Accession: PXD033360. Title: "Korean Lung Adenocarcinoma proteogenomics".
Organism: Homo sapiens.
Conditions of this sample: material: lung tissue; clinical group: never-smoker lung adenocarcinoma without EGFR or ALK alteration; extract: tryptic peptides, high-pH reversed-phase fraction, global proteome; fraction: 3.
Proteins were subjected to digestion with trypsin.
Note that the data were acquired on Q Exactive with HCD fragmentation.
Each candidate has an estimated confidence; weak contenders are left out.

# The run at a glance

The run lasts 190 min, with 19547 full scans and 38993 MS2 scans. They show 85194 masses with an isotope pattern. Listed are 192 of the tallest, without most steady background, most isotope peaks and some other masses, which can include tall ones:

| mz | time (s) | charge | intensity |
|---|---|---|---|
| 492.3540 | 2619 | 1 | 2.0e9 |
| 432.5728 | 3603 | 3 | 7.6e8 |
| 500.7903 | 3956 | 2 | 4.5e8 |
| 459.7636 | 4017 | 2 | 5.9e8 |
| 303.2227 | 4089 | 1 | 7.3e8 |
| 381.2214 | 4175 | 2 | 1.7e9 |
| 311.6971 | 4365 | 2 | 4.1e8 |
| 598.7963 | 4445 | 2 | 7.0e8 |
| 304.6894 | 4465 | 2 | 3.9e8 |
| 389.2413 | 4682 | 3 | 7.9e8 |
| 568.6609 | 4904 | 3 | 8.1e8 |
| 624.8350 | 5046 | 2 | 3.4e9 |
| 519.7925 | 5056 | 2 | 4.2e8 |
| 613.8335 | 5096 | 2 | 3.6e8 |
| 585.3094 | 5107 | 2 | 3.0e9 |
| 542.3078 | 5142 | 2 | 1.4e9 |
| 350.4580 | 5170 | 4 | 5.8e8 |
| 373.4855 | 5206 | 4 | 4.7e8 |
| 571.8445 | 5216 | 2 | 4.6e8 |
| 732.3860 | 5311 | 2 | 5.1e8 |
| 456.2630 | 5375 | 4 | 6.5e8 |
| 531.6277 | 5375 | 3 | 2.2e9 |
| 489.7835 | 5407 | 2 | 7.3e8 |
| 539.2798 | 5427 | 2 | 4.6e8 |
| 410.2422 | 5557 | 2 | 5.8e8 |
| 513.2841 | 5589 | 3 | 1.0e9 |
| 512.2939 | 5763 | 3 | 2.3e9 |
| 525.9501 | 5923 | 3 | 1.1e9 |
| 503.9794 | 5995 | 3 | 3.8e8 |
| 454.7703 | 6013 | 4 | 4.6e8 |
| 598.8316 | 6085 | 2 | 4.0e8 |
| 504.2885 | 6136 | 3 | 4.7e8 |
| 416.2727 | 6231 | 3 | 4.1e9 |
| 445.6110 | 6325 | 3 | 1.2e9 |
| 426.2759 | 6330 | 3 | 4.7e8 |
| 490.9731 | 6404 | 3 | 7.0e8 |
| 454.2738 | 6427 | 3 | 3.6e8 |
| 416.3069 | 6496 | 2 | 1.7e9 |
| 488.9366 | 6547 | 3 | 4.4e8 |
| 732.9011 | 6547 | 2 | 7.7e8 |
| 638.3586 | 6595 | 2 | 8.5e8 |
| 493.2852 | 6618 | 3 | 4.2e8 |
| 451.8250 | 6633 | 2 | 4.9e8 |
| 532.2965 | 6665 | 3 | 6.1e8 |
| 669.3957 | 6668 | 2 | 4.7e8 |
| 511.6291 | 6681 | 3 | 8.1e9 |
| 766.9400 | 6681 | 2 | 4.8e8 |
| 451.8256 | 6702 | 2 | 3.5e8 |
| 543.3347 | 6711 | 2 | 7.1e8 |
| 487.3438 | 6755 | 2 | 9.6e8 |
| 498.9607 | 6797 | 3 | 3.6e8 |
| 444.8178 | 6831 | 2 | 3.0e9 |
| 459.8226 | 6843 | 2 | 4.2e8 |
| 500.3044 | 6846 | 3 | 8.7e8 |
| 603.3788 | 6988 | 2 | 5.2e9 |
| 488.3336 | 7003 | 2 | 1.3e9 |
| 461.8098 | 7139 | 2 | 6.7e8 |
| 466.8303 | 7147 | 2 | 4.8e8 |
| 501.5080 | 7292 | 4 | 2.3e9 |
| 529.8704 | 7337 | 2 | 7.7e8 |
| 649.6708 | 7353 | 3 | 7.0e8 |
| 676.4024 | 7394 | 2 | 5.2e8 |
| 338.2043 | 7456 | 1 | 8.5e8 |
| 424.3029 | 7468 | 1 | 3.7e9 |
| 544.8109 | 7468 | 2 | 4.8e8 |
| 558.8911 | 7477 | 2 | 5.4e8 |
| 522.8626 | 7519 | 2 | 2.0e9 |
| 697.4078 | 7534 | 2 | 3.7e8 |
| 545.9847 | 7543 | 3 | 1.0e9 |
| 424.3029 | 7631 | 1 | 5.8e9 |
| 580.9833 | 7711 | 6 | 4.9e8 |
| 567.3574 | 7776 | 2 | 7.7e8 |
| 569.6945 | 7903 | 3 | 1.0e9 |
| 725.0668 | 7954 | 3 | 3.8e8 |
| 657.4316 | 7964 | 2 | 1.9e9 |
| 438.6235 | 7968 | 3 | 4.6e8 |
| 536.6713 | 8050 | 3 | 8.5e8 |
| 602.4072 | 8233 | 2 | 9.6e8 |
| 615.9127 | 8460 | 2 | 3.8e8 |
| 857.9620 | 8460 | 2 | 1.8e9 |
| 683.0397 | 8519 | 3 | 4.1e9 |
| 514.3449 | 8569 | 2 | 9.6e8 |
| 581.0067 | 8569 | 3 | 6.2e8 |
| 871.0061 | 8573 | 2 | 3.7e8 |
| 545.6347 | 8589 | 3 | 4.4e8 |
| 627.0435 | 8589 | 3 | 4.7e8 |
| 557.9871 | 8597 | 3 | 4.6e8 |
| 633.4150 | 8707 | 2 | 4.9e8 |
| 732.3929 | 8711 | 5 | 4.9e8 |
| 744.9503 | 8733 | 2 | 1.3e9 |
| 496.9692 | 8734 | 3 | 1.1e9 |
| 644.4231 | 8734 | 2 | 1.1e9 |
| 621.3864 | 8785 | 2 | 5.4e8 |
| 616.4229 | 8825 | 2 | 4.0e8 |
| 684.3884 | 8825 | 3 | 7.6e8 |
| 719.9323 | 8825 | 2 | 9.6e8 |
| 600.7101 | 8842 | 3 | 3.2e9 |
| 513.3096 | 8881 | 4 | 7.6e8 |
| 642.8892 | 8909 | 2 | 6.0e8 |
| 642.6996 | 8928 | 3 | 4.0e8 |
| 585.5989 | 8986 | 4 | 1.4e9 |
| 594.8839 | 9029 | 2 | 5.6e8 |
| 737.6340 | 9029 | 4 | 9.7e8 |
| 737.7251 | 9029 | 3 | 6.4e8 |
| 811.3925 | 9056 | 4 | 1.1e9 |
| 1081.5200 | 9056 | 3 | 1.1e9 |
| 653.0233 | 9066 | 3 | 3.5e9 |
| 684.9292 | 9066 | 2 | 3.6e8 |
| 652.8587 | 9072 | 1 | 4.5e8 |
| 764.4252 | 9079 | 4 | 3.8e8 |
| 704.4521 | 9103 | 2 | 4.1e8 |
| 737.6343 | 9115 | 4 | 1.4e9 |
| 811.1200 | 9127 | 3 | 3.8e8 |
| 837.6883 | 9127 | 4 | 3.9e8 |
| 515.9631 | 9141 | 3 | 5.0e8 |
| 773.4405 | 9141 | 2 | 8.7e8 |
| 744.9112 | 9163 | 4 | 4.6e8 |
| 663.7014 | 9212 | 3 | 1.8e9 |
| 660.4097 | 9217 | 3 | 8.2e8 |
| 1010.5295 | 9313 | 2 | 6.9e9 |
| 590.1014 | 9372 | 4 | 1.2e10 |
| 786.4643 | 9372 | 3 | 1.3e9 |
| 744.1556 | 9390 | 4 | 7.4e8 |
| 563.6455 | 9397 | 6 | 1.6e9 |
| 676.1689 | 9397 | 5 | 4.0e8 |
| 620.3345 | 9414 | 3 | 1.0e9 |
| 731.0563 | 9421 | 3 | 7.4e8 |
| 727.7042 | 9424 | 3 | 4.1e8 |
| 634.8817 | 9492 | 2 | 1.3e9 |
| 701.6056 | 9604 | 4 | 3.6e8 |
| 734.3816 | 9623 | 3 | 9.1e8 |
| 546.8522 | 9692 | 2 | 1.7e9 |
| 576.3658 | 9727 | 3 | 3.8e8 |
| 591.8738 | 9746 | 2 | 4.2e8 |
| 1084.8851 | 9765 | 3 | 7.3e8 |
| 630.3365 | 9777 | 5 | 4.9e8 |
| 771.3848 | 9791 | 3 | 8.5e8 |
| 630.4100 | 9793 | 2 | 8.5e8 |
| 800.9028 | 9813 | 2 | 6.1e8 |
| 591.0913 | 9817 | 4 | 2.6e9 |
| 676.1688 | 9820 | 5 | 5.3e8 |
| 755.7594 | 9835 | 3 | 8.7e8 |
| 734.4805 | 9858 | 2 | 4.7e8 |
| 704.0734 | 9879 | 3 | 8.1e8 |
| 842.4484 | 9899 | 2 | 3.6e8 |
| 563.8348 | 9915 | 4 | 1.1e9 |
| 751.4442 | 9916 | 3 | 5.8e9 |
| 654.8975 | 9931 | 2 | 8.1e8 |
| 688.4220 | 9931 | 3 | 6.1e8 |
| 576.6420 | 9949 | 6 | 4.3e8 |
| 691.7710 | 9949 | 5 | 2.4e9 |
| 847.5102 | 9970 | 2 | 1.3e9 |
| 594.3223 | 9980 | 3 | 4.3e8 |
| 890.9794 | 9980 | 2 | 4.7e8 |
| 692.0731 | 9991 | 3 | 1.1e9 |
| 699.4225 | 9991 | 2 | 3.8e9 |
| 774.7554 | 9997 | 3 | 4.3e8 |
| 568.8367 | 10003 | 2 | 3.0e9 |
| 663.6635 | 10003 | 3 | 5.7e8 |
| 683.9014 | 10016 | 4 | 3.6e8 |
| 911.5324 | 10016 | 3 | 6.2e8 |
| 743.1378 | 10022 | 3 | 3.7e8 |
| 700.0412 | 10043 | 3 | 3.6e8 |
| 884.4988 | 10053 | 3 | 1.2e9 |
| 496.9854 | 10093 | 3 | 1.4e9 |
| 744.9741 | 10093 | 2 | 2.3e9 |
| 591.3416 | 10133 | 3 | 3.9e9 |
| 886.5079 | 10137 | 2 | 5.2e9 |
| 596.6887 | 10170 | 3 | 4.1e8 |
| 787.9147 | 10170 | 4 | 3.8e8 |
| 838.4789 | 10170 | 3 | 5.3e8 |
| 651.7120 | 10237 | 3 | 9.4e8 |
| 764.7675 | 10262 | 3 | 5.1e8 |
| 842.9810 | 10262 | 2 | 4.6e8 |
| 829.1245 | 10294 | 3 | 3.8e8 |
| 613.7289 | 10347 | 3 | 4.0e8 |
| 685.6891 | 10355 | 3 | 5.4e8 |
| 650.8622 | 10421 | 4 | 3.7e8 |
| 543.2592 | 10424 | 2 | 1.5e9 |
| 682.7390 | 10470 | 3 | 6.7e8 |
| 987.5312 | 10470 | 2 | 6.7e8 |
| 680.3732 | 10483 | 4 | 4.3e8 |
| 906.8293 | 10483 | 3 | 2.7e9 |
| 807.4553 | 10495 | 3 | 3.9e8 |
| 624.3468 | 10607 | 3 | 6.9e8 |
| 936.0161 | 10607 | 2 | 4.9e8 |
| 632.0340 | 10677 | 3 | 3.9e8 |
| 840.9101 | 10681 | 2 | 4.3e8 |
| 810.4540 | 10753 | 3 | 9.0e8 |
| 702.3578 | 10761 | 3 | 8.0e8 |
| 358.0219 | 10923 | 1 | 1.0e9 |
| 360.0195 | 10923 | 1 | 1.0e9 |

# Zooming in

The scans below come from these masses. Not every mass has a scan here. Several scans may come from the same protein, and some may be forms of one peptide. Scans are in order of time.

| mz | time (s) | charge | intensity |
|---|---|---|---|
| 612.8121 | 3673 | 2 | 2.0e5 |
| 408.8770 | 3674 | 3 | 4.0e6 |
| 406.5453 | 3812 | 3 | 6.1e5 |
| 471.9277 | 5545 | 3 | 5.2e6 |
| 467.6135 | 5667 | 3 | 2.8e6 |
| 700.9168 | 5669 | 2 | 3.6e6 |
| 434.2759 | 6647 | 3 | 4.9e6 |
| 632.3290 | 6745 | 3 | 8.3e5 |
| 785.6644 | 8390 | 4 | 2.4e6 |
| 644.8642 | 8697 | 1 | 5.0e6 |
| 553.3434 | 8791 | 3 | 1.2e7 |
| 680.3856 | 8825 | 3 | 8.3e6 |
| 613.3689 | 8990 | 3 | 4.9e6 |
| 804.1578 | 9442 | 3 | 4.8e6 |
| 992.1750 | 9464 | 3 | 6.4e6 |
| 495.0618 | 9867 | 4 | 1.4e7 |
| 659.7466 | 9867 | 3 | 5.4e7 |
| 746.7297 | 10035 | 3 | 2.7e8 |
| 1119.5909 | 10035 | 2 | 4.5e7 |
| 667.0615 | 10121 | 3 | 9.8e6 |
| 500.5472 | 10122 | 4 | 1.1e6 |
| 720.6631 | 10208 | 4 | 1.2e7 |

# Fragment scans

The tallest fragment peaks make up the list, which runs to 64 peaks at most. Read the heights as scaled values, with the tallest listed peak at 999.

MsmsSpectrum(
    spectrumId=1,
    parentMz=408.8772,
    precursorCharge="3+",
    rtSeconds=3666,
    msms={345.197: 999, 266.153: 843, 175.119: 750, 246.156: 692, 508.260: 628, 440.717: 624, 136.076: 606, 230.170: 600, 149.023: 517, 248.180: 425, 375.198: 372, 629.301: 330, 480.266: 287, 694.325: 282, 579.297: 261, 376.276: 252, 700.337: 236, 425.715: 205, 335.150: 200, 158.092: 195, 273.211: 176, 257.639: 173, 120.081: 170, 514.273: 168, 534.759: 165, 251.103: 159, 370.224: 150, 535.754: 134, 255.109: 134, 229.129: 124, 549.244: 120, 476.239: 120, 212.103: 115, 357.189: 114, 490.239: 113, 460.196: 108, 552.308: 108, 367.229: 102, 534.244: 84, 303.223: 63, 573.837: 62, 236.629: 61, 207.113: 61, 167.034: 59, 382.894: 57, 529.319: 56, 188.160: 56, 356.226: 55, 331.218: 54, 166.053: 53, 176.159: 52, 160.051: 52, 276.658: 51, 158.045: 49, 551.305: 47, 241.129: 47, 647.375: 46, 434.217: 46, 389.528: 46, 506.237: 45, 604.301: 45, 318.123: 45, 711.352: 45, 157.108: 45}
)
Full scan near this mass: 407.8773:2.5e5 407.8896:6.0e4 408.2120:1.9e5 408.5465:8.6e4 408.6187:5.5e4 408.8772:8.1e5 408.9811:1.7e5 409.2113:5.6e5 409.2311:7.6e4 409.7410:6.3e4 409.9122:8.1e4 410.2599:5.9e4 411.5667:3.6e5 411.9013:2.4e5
Candidate: [+229.1629]-DYADREAR, 0.99
Matched peaks: [(136.076, "Y immonium"), (157.108, "y1-H2O"), (158.092, "y1-NH3"), (175.119, "y1"), (229.129, "y2-NH3"), (230.170, "cleaved tag"), (246.156, "y2"), (257.639, "y4-NH3++"), (266.153, "y4++"), (345.197, "b1"), (357.189, "y3-H2O"), (375.198, "y3"), (425.715, "b5++"), (440.717, "y7++"), (480.266, "a2"), (490.239, "b6++"), (506.237, "internal-YADR"), (508.260, "b2"), (514.273, "y4-NH3"), (551.305, "a3"), (579.297, "b3"), (629.301, "y5-NH3"), (694.325, "b4"), (700.337, "y6-NH3")]

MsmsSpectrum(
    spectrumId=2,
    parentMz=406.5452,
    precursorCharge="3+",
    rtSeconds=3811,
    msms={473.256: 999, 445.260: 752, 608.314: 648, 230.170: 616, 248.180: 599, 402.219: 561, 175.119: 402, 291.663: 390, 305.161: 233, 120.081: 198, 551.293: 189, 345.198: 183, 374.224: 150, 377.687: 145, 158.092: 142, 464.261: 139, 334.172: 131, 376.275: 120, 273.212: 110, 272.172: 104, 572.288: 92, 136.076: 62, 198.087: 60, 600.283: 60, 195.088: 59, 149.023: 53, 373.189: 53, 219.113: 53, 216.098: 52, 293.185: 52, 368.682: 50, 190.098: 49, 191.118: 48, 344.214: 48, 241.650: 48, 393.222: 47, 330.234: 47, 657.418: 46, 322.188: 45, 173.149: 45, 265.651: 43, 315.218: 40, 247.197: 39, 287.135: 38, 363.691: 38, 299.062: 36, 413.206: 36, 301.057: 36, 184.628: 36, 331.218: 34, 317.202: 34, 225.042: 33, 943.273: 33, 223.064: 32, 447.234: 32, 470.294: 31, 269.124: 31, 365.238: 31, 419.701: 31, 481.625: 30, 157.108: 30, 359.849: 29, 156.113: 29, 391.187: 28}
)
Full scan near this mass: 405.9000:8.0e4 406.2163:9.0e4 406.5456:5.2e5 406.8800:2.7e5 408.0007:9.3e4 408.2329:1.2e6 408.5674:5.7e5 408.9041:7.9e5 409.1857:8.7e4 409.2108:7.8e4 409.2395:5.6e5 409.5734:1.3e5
Candidate: [+229.1629]-DGAHGSAAFR, 0.99
Matched peaks: [(120.081, "F immonium"), (157.108, "y1-H2O"), (158.092, "y1-NH3"), (175.119, "y1"), (191.118, "internal-AF-CO"), (195.088, "internal-HG"), (198.087, "internal-GSA-H2O"), (216.098, "internal-GSA"), (219.113, "internal-AF"), (230.170, "cleaved tag"), (287.135, "internal-GSAA"), (305.161, "y2-NH3"), (317.202, "a1"), (322.188, "y2"), (334.172, "b5++"), (345.198, "b1"), (368.682, "b6-H2O++"), (373.189, "y7++"), (374.224, "a2"), (377.687, "b6++"), (393.222, "y3"), (402.219, "b2"), (413.206, "b7++"), (445.260, "a3"), (447.234, "y4-NH3"), (464.261, "y4"), (473.256, "b3"), (551.293, "y5"), (608.314, "y6")]

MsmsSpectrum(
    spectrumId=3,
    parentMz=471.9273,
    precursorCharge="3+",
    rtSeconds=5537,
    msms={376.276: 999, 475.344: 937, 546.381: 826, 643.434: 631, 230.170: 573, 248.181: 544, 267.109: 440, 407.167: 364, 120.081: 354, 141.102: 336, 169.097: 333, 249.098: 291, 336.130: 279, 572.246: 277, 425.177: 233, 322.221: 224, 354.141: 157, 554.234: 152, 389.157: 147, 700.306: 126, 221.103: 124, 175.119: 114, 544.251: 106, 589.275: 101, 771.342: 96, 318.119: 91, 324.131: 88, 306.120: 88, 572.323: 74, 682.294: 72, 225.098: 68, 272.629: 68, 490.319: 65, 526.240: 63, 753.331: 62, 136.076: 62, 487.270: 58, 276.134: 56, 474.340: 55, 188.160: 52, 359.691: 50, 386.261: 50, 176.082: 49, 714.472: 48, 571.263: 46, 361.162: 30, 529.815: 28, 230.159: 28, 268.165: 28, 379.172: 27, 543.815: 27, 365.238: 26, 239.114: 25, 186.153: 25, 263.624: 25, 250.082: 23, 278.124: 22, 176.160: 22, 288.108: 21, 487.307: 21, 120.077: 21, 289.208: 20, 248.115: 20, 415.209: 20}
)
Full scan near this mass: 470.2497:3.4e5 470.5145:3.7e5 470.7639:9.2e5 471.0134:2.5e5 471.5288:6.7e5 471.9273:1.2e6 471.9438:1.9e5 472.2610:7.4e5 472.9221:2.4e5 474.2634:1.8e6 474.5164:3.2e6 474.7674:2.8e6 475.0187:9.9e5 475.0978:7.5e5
Candidate: EHSAFQAPAVK[+229.1629], 0.99
Matched peaks: [(120.081, "F immonium"), (141.102, "internal-AP-CO"), (169.097, "internal-AP"), (225.098, "internal-HS"), (230.170, "cleaved tag"), (239.114, "a2"), (249.098, "b2-H2O"), (267.109, "b2"), (268.165, "internal-PAV"), (276.134, "internal-FQ"), (322.221, "y4++"), (336.130, "b3-H2O"), (354.141, "b3"), (376.276, "y1"), (407.167, "b4-H2O"), (425.177, "b4"), (475.344, "y2"), (544.251, "a5"), (546.381, "y3"), (554.234, "b5-H2O"), (572.246, "b5"), (643.434, "y4"), (682.294, "b6-H2O"), (700.306, "b6"), (714.472, "y5"), (753.331, "b7-H2O"), (771.342, "b7")]

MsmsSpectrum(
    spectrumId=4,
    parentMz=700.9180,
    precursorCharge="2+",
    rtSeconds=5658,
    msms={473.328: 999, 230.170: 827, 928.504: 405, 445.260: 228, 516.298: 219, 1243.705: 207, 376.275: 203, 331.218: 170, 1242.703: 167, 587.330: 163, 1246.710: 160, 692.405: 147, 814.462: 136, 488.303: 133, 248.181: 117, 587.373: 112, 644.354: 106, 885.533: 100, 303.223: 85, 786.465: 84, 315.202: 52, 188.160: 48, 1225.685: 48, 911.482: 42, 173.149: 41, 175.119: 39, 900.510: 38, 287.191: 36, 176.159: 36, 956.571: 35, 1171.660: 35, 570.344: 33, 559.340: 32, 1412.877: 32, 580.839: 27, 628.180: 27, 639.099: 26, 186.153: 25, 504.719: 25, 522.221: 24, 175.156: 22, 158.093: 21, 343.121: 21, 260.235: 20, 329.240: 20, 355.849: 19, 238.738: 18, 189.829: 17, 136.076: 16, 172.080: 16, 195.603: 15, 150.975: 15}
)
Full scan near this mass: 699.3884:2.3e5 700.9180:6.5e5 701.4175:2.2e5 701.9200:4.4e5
Candidate: [+229.1629]-TNAAGGLNPK[+229.1629], 0.99
Matched peaks: [(230.170, "cleaved tag"), (303.223, "a1"), (331.218, "b1"), (376.275, "y1"), (445.260, "b2"), (473.328, "y2"), (488.303, "a3"), (516.298, "b3"), (559.340, "a4"), (570.344, "y3-NH3"), (587.330, "b4"), (587.373, "y3"), (644.354, "b5"), (692.405, "parent-NH3++"), (786.465, "a7"), (814.462, "b7"), (885.533, "y7"), (900.510, "a8"), (911.482, "b8-NH3"), (928.504, "b8"), (956.571, "y8")]

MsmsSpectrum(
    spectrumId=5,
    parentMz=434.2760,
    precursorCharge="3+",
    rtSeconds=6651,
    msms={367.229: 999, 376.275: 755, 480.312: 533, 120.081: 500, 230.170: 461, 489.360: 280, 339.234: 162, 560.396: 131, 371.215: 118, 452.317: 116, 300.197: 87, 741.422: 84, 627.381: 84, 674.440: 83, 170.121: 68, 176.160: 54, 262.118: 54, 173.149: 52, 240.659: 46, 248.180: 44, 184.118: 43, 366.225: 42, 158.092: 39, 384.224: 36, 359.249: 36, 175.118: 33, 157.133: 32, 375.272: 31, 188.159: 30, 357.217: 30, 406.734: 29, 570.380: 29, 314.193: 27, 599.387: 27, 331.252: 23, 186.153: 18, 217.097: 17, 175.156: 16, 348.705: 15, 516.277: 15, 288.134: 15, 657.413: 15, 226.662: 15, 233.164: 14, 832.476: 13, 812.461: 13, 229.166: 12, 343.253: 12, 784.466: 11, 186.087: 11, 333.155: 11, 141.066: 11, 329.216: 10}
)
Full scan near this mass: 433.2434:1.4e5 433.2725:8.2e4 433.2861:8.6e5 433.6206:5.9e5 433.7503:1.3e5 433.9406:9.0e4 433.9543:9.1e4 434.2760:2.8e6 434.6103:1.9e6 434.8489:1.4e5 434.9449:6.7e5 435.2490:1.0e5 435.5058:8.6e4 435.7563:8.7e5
Candidate: [+229.1629]-HIFNAIK[+229.1629], 0.99
Matched peaks: [(120.081, "F immonium"), (158.092, "internal-NA-CO"), (184.118, "b1++"), (186.087, "internal-NA"), (230.170, "cleaved tag"), (240.659, "b2++"), (262.118, "internal-FN"), (314.193, "b3++"), (333.155, "internal-FNA"), (339.234, "a1"), (359.249, "y1-NH3"), (367.229, "b1"), (371.215, "b4++"), (376.275, "y1"), (406.734, "b5++"), (452.317, "a2"), (480.312, "b2"), (489.360, "y2"), (560.396, "y3"), (599.387, "a3"), (627.381, "b3"), (657.413, "y4-NH3"), (674.440, "y4"), (741.422, "b4"), (784.466, "a5"), (812.461, "b5")]

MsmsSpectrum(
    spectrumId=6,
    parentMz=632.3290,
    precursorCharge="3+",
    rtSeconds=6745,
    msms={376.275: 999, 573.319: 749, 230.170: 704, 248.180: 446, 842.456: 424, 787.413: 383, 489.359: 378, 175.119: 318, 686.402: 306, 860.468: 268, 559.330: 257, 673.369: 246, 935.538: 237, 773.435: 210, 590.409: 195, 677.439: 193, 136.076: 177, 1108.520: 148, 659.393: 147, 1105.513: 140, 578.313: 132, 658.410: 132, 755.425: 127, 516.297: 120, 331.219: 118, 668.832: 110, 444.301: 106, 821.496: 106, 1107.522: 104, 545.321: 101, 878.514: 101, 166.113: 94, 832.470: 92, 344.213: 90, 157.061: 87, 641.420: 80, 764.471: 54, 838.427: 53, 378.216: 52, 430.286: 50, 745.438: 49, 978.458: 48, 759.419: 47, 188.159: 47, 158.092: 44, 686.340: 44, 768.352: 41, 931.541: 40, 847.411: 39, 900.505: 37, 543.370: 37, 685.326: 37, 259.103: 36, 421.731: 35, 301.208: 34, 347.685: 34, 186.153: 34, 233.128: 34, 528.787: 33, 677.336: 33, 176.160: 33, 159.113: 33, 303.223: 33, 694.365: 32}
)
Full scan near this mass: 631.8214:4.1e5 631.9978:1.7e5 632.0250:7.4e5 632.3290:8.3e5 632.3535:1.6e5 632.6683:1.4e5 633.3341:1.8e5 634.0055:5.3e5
Candidate: [+229.1629]-TLDNNLATEAYERR, 0.99
Matched peaks: [(136.076, "Y immonium"), (158.092, "y1-NH3"), (166.113, "y2++"), (175.119, "y1"), (230.170, "cleaved tag"), (303.223, "a1"), (331.219, "b1"), (347.685, "y5++"), (444.301, "b2"), (559.330, "b3"), (668.832, "y11++"), (673.369, "b4"), (677.336, "y5-NH3"), (694.365, "y5"), (759.419, "a5"), (787.413, "b5"), (900.505, "b6"), (978.458, "y8-NH3")]

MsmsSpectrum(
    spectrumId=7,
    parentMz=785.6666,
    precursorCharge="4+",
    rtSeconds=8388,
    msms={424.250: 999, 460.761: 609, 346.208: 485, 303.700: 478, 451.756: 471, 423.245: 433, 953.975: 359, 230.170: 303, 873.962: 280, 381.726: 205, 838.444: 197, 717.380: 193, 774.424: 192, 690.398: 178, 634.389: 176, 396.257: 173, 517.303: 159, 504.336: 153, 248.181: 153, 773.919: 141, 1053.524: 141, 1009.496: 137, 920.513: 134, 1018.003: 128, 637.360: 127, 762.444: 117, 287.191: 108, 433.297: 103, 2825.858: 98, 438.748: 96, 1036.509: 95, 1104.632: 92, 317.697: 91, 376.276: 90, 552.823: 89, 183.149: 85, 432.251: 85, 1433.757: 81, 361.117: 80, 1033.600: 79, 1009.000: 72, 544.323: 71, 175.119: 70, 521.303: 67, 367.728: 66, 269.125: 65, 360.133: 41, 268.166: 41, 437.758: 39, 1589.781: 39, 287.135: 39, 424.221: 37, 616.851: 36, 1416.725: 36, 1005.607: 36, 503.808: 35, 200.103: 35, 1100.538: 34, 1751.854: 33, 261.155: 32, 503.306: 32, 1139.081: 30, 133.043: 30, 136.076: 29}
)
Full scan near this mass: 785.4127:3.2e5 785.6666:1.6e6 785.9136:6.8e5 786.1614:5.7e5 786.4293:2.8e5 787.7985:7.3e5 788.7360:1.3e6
Candidate: [+229.1629]-GHPLGATGLAQC[+57.0215]AELC[+57.0215]WQLRGEAGK[+229.1629] via the M+1 peak, 0.99
Matched peaks: [(133.043, "C(cam) immonium"), (200.103, "internal-AQ"), (230.170, "cleaved tag"), (261.155, "b3++"), (268.166, "internal-PLG"), (287.135, "internal-GATG"), (287.191, "b1"), (317.697, "b4++"), (346.208, "b5++"), (360.133, "internal-AQC[+57.0215]"), (361.117, "internal-C[+57.0215]AE"), (376.276, "y1"), (381.726, "b6++"), (396.257, "a2"), (423.245, "b7-H2O++"), (424.250, "b2"), (432.251, "b7++"), (433.297, "y2"), (451.756, "b8-H2O++"), (460.761, "b8++"), (504.336, "y3"), (517.303, "b9++"), (521.303, "b3"), (544.323, "y8++"), (552.823, "b10++"), (616.851, "b11++"), (634.389, "b4"), (637.360, "y9++"), (690.398, "y5"), (717.380, "y10++"), (762.444, "b6"), (773.919, "y11++"), (774.424, "y11++ isotope"), (838.444, "y12++"), (873.962, "y13++"), (920.513, "b8"), (953.975, "y14++"), (1005.607, "a9"), (1009.000, "y15-H2O++"), (1009.496, "y15-NH3++"), (1018.003, "y15++"), (1033.600, "b9"), (1053.524, "y16++"), (1104.632, "b10"), (1416.725, "y10-NH3"), (1433.757, "y10")]

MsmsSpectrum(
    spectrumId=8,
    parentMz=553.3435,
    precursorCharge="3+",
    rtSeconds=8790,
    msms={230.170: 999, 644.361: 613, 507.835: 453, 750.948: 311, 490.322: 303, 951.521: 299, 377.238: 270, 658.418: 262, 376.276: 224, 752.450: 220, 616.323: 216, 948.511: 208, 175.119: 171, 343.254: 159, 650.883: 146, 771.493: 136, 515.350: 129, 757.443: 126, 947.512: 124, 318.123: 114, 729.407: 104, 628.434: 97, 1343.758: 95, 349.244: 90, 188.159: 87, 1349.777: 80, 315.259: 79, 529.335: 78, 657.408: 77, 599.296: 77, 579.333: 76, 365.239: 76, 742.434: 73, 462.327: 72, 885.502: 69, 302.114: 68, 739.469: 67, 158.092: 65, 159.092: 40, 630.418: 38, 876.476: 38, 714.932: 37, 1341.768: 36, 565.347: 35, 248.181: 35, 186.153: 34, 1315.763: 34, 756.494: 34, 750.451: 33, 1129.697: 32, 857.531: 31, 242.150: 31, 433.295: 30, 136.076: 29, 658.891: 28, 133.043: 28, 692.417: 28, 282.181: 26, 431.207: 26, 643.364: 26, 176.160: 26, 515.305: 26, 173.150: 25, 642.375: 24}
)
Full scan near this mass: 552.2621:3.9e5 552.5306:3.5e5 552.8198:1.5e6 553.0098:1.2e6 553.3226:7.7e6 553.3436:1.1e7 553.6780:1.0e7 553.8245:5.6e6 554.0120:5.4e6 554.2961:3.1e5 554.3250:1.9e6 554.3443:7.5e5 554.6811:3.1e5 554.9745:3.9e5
Candidate: [+229.1629]-LWDLQQLRK[+229.1629], 0.99
Matched peaks: [(159.092, "W immonium"), (230.170, "cleaved tag"), (315.259, "a1"), (343.254, "b1"), (376.276, "y1"), (507.835, "y6++"), (515.350, "y2-NH3"), (529.335, "b2"), (565.347, "y7++"), (628.434, "y3-NH3"), (644.361, "b3"), (756.494, "y4-NH3"), (757.443, "b4"), (885.502, "b5"), (1129.697, "y7"), (1315.763, "y8")]

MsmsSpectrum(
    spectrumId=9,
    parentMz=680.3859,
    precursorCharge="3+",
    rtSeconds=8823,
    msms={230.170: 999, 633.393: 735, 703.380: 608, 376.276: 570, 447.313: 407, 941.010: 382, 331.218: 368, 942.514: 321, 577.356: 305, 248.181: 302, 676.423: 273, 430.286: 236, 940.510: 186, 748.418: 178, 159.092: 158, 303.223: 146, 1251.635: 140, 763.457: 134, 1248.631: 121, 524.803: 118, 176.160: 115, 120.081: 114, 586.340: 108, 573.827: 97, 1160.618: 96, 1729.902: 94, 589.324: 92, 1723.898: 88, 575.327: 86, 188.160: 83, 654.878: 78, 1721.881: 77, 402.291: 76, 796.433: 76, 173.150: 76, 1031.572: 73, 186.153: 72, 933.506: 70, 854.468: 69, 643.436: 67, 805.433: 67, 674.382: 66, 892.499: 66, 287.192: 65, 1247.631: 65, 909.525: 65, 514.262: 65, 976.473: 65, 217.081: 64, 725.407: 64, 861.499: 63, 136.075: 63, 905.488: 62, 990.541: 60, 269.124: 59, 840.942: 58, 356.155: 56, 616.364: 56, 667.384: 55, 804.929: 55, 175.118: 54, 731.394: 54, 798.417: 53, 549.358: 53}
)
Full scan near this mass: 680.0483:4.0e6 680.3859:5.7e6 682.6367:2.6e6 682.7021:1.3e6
Candidate: [+229.1629]-TVFVSERELDWAK[+229.1629] via the M+1 peak, 0.99
Matched peaks: [(120.081, "F immonium"), (159.092, "W immonium"), (217.081, "internal-SE"), (230.170, "cleaved tag"), (303.223, "a1"), (331.218, "b1"), (376.276, "y1"), (402.291, "a2"), (430.286, "b2"), (447.313, "y2"), (514.262, "internal-RELD"), (524.803, "b7++"), (549.358, "a3"), (573.827, "y7++"), (577.356, "b3"), (589.324, "b8++"), (616.364, "y3-NH3"), (633.393, "y3"), (676.423, "b4"), (703.380, "b10++"), (731.394, "y10++"), (748.418, "y4"), (763.457, "b5"), (804.929, "y11++"), (805.433, "y11++ isotope"), (854.468, "y12++"), (861.499, "y5"), (892.499, "b6"), (990.541, "y6"), (1031.572, "b7-NH3"), (1160.618, "b8-NH3")]

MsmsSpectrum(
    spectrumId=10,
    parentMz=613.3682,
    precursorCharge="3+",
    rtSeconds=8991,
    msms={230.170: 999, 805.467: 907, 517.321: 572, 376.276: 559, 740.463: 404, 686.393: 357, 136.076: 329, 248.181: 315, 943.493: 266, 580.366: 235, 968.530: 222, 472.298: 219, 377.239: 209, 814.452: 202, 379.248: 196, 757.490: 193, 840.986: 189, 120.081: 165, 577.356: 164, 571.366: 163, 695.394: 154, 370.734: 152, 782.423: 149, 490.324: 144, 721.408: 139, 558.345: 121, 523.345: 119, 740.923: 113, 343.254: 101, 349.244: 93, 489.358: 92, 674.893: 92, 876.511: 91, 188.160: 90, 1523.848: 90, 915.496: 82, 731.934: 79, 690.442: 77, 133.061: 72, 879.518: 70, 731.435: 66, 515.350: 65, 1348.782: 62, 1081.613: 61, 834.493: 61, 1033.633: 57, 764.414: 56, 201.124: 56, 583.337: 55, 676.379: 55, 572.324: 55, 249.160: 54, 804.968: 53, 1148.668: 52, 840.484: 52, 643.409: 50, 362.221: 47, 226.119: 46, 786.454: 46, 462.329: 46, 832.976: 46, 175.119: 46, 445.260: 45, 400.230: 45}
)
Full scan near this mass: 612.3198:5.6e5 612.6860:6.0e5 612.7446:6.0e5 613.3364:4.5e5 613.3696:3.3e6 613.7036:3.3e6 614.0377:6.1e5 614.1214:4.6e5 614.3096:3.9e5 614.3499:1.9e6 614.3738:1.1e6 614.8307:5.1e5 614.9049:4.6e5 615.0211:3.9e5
Candidate: [+229.1629]-FLSLDYIPQRK[+229.1629], 0.99
Matched peaks: [(120.081, "F immonium"), (136.076, "Y immonium"), (201.124, "internal-LS"), (226.119, "internal-PQ"), (230.170, "cleaved tag"), (349.244, "a1"), (370.734, "y4-NH3++"), (376.276, "y1"), (377.239, "b1"), (379.248, "y4++"), (462.329, "a2"), (490.324, "b2"), (515.350, "y2-NH3"), (517.321, "y6++"), (577.356, "b3"), (643.409, "y3-NH3"), (674.893, "y9++"), (690.442, "b4"), (731.435, "y10++"), (731.934, "y10++ isotope"), (740.463, "y4-NH3"), (757.490, "y4"), (805.467, "b5"), (968.530, "b6"), (1033.633, "y6"), (1081.613, "b7"), (1148.668, "y7"), (1348.782, "y9")]

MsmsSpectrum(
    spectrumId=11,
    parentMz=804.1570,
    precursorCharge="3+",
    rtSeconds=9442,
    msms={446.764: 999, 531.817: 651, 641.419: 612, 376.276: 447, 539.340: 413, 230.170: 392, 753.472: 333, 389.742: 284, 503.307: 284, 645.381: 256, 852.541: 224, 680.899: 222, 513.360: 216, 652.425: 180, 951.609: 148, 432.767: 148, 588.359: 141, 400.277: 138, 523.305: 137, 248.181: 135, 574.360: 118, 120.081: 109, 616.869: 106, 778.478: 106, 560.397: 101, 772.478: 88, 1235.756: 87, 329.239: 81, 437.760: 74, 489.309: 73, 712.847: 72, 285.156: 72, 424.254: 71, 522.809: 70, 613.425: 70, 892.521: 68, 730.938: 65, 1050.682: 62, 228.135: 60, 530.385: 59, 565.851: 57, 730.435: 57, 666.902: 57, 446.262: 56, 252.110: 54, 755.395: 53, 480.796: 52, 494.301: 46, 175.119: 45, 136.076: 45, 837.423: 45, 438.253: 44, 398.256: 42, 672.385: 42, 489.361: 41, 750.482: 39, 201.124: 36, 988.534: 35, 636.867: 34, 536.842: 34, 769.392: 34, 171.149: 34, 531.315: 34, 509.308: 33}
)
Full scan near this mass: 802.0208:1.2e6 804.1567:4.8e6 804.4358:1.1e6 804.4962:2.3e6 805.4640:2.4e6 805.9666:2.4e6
Candidate: [+229.1629]-VALQHNLGIGGAVVVTLYK[+229.1629], 0.99
Matched peaks: [(136.076, "Y immonium"), (201.124, "internal-VT"), (228.135, "internal-NL"), (230.170, "cleaved tag"), (252.110, "internal-HN"), (285.156, "internal-NLG"), (329.239, "b1"), (376.276, "y1"), (389.742, "b5++"), (400.277, "b2"), (437.760, "b6-H2O++"), (438.253, "b6-NH3++"), (446.764, "b6++"), (494.301, "b7-H2O++"), (503.307, "b7++"), (513.360, "b3"), (522.809, "b8-H2O++"), (523.305, "b8-NH3++"), (531.817, "b8++"), (539.340, "y2"), (588.359, "b9++"), (613.425, "a4"), (616.869, "b10++"), (636.867, "b11-NH3++"), (641.419, "b4"), (645.381, "b11++"), (652.425, "y3"), (672.385, "b12-NH3++"), (680.899, "b12++"), (730.435, "b13++"), (730.938, "b13++ isotope"), (750.482, "a5"), (753.472, "y4"), (778.478, "b5"), (852.541, "y5"), (892.521, "b6"), (951.609, "y6"), (1050.682, "y7"), (1235.756, "y10")]

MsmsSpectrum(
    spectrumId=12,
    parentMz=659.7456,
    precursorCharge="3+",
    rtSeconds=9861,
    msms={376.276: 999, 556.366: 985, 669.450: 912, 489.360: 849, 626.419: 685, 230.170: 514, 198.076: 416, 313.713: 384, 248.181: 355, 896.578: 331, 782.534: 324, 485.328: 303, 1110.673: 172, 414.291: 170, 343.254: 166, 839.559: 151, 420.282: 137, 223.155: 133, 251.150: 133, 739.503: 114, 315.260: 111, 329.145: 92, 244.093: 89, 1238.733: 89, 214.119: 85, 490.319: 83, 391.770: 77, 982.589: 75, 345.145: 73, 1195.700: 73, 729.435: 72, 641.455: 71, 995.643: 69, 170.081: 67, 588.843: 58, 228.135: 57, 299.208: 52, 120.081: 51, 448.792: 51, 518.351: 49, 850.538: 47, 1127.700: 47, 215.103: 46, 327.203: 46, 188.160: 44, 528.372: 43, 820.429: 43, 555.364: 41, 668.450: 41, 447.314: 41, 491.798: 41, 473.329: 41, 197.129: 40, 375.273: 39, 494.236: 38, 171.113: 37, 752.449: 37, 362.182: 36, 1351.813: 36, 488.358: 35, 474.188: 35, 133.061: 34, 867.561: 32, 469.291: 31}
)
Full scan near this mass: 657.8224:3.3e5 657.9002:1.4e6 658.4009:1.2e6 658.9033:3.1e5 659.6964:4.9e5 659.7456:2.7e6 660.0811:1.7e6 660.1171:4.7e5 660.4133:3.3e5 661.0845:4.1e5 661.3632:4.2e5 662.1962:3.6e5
Candidate: [+229.1629]-LAAAILGGVDQIHIK[+229.1629], 0.99
Matched peaks: [(171.113, "internal-LG"), (214.119, "internal-AAA"), (215.103, "internal-VD"), (223.155, "internal-IH-CO"), (228.135, "internal-LGG"), (230.170, "cleaved tag"), (244.093, "internal-DQ"), (251.150, "internal-IH"), (313.713, "y3++"), (315.260, "a1"), (327.203, "internal-AAAI"), (329.145, "internal-GGVD"), (343.254, "b1"), (376.276, "y1"), (414.291, "b2"), (485.328, "b3"), (489.360, "y2"), (491.798, "y6++"), (494.236, "internal-DQIH"), (528.372, "a4"), (556.366, "b4"), (626.419, "y3"), (641.455, "a5"), (669.450, "b5"), (739.503, "y4"), (782.534, "b6"), (839.559, "b7"), (850.538, "y5-NH3"), (867.561, "y5"), (896.578, "b8"), (982.589, "y6"), (995.643, "b9"), (1110.673, "b10"), (1195.700, "y9"), (1238.733, "b11"), (1351.813, "b12")]

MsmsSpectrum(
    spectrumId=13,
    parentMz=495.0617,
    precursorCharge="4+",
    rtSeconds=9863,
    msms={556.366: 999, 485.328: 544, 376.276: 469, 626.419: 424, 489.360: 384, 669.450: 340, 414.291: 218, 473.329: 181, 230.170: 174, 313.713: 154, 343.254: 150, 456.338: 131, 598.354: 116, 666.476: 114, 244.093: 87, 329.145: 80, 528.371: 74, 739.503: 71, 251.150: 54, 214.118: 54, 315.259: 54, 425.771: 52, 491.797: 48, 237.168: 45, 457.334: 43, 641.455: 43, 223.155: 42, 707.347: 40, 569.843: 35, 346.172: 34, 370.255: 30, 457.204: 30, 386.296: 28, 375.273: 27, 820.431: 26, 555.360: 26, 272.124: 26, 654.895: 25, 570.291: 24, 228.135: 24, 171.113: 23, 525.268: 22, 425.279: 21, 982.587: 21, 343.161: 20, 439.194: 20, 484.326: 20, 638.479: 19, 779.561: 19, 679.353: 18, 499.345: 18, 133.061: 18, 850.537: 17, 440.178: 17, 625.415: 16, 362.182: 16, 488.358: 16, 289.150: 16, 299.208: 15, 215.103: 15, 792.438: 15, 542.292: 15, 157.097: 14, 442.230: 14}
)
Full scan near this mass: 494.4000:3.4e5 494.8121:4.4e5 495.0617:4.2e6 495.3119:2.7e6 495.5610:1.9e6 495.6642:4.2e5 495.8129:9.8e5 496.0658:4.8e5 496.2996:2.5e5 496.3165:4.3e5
The same neutral mass as scan 12, in a different charge state and at about the same time. Shared peaks include scan 12's b5, y1, y2, y3, y3++, y4, y6 and y6++.
Candidate: [+229.1629]-LAAAILGGVDQIHIK[+229.1629], 0.99
Matched peaks: [(157.097, "internal-GV"), (171.113, "internal-LG"), (214.118, "internal-AAA"), (215.103, "internal-VD"), (223.155, "internal-IH-CO"), (228.135, "internal-LGG"), (230.170, "cleaved tag"), (244.093, "internal-DQ"), (251.150, "internal-IH"), (272.124, "internal-GVD"), (313.713, "y3++"), (315.259, "a1"), (329.145, "internal-GGVD"), (343.161, "internal-VDQ"), (343.254, "b1"), (370.255, "y4++"), (376.276, "y1"), (386.296, "a2"), (414.291, "b2"), (425.771, "y5-NH3++"), (457.334, "a3"), (485.328, "b3"), (489.360, "y2"), (491.797, "y6++"), (528.371, "a4"), (556.366, "b4"), (569.843, "y8++"), (598.354, "y9++"), (626.419, "y3"), (641.455, "a5"), (654.895, "y10++"), (669.450, "b5"), (739.503, "y4"), (850.537, "y5-NH3"), (982.587, "y6")]

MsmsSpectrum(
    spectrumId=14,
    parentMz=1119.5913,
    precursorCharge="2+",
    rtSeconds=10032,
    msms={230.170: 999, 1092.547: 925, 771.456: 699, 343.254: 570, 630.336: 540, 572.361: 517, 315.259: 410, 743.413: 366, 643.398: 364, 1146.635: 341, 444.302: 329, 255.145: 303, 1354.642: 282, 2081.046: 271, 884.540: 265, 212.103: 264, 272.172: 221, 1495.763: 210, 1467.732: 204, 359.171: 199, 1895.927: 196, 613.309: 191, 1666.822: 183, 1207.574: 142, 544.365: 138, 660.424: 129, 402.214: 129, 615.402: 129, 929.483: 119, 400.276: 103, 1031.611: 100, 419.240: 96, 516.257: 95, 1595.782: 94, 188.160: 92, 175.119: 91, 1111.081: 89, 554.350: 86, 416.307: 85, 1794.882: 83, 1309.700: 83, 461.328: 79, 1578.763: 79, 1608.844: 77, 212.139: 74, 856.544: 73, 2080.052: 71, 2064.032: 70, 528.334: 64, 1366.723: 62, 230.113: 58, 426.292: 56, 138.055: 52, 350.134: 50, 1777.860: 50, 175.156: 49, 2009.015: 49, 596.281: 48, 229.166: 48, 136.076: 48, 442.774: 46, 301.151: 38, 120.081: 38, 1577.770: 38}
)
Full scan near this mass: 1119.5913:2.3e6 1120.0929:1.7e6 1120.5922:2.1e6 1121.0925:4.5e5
Candidate: [+229.1629]-LTQAQIFDYGEIPNFPR, 0.99
Matched peaks: [(120.081, "F immonium"), (136.076, "Y immonium"), (175.119, "y1"), (212.103, "internal-PN"), (230.113, "internal-TQ"), (230.170, "cleaved tag"), (255.145, "y2-NH3"), (272.172, "y2"), (301.151, "internal-TQA"), (315.259, "a1"), (343.254, "b1"), (350.134, "internal-YGE"), (359.171, "internal-PNF"), (402.214, "y3-NH3"), (416.307, "a2"), (419.240, "y3"), (426.292, "b2-H2O"), (444.302, "b2"), (516.257, "y4-NH3"), (544.365, "a3"), (554.350, "b3-H2O"), (572.361, "b3"), (613.309, "y5-NH3"), (615.402, "a4"), (630.336, "y5"), (643.398, "b4"), (743.413, "y6"), (771.456, "b5"), (856.544, "a6"), (884.540, "b6"), (929.483, "y8"), (1031.611, "b7"), (1092.547, "y9"), (1111.081, "parent-NH3++"), (1146.635, "b8"), (1207.574, "y10"), (1309.700, "b9"), (1354.642, "y11"), (1366.723, "b10"), (1467.732, "y12"), (1495.763, "b11"), (1577.770, "y13-H2O"), (1578.763, "y13-NH3"), (1595.782, "y13"), (1608.844, "b12"), (1666.822, "y14"), (1777.860, "y15-NH3"), (1794.882, "y15"), (1895.927, "y16")]

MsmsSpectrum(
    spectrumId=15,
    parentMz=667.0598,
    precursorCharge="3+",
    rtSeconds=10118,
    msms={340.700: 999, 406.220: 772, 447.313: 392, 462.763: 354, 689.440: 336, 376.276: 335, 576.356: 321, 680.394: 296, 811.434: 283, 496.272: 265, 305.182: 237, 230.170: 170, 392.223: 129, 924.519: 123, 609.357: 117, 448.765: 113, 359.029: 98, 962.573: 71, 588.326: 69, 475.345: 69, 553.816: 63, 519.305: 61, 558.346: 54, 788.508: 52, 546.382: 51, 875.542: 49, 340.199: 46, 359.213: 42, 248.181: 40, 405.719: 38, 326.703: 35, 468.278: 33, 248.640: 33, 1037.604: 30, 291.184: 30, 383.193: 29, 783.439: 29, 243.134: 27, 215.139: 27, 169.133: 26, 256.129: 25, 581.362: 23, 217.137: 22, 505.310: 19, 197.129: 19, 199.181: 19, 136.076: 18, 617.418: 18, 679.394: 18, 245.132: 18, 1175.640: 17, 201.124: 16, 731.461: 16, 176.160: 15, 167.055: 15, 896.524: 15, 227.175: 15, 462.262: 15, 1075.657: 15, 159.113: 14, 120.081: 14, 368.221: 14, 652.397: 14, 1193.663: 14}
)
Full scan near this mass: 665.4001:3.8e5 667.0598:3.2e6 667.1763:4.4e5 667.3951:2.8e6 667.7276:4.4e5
Candidate: [+229.1629]-EHLAMLLSSVLEAK[+229.1629], 0.99
Matched peaks: [(199.181, "internal-LL-CO"), (201.124, "internal-LS"), (215.139, "internal-LE-CO"), (217.137, "internal-ML-CO"), (227.175, "internal-LL"), (230.170, "cleaved tag"), (243.134, "internal-LE"), (245.132, "internal-ML"), (248.640, "b2++"), (305.182, "b3++"), (340.700, "b4++"), (359.213, "b1"), (376.276, "y1"), (406.220, "b5++"), (447.313, "y2"), (462.763, "b6++"), (468.278, "a2"), (496.272, "b2"), (519.305, "b7++"), (553.816, "b8-H2O++"), (558.346, "y3-H2O"), (576.356, "y3"), (581.362, "a3"), (609.357, "b3"), (652.397, "a4"), (680.394, "b4"), (689.440, "y4"), (783.439, "a5"), (788.508, "y5"), (811.434, "b5"), (875.542, "y6"), (896.524, "a6"), (924.519, "b6"), (962.573, "y7"), (1037.604, "b7"), (1075.657, "y8"), (1193.663, "b9-H2O")]

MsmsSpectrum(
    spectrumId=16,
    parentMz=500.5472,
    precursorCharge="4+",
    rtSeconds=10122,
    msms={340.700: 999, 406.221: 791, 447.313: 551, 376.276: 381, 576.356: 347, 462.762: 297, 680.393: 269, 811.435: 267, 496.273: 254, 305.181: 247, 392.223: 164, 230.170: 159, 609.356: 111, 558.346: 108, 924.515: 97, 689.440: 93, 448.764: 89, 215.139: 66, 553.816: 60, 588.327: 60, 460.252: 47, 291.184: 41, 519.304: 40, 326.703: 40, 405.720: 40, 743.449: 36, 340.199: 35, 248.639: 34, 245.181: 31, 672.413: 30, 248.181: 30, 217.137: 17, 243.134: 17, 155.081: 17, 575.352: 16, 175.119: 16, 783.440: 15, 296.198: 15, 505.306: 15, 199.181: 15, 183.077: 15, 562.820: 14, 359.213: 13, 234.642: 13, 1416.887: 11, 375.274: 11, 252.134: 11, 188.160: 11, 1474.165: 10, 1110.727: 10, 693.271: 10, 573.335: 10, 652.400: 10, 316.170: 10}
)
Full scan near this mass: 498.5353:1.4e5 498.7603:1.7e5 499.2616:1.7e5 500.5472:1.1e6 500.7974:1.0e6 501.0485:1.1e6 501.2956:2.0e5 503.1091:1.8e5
The same neutral mass as scan 15, in a different charge state and at about the same time. The peaks in common include that scan's b5++, b6, b6++, b7++, y1, y2, y3 and y4.
Candidate: [+229.1629]-EHLAMLLSSVLEAK[+229.1629], 0.99
Matched peaks: [(215.139, "internal-LE-CO"), (230.170, "cleaved tag"), (243.134, "internal-LE"), (248.639, "b2++"), (305.181, "b3++"), (316.170, "internal-LAM"), (340.700, "b4++"), (359.213, "b1"), (376.276, "y1"), (406.221, "b5++"), (447.313, "y2"), (462.762, "b6++"), (496.273, "b2"), (519.304, "b7++"), (553.816, "b8-H2O++"), (558.346, "y3-H2O"), (562.820, "b8++"), (576.356, "y3"), (609.356, "b3"), (652.400, "a4"), (672.413, "y4-NH3"), (680.393, "b4"), (689.440, "y4"), (743.449, "y12-H2O++"), (783.440, "a5"), (811.435, "b5"), (924.515, "b6")]

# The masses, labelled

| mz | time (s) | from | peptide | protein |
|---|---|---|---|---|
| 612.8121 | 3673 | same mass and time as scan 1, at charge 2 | [+229.1629]-DYADREAR | FN3K |
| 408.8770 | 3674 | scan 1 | [+229.1629]-DYADREAR | FN3K |
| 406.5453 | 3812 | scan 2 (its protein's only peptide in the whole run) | [+229.1629]-DGAHGSAAFR | GGACT (rests on one peptide) |
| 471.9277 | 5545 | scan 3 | EHSAFQAPAVK[+229.1629] | TRAM1 |
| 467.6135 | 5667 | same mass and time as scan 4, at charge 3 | [+229.1629]-TNAAGGLNPK[+229.1629] | PNP |
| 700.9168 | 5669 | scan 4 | [+229.1629]-TNAAGGLNPK[+229.1629] | PNP |
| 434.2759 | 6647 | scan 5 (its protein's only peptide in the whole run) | [+229.1629]-HIFNAIK[+229.1629] | RABGEF1 (rests on one peptide) |
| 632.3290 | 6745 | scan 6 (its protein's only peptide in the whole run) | [+229.1629]-TLDNNLATEAYERR | CDC42BPA (rests on one peptide) |
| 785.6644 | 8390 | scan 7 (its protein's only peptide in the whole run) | [+229.1629]-GHPLGATGLAQC[+57.0215]AELC[+57.0215]WQLRGEAGK[+229.1629] via the M+1 peak | SCP2 (rests on one peptide) |
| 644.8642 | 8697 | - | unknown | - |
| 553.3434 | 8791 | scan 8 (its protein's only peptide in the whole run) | [+229.1629]-LWDLQQLRK[+229.1629] | IFI35 (rests on one peptide) |
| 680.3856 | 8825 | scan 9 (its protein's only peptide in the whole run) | [+229.1629]-TVFVSERELDWAK[+229.1629] via the M+1 peak | SFXN2 (rests on one peptide) |
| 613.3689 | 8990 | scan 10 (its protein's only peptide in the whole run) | [+229.1629]-FLSLDYIPQRK[+229.1629] | CASP8 (rests on one peptide) |
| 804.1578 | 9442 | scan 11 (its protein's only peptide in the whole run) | [+229.1629]-VALQHNLGIGGAVVVTLYK[+229.1629] | SCP2 (rests on one peptide) |
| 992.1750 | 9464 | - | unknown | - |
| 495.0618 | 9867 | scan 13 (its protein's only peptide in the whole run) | [+229.1629]-LAAAILGGVDQIHIK[+229.1629] | FBL (or a close relative) (rests on one peptide) |
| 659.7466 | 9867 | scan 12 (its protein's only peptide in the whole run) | [+229.1629]-LAAAILGGVDQIHIK[+229.1629] | FBL (or a close relative) (rests on one peptide) |
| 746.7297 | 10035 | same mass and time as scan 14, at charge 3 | [+229.1629]-LTQAQIFDYGEIPNFPR | PNP |
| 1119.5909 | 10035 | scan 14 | [+229.1629]-LTQAQIFDYGEIPNFPR | PNP |
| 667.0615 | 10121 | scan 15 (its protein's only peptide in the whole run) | [+229.1629]-EHLAMLLSSVLEAK[+229.1629] | TRAF2 (rests on one peptide) |
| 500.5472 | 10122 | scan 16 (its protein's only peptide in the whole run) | [+229.1629]-EHLAMLLSSVLEAK[+229.1629] | TRAF2 (rests on one peptide) |
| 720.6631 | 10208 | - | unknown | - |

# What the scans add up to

- Scans 4 and 14: 2 peptides of Purine nucleoside phosphorylase (PNP, P00491). These scans cover residues 42-58 and 114-123 of its 289 residues.
- Scans 7 and 11: 2 peptides of Sterol carrier protein 2 (SCP2, P22307). These scans cover residues 354-378 and 386-404 of its 547 residues.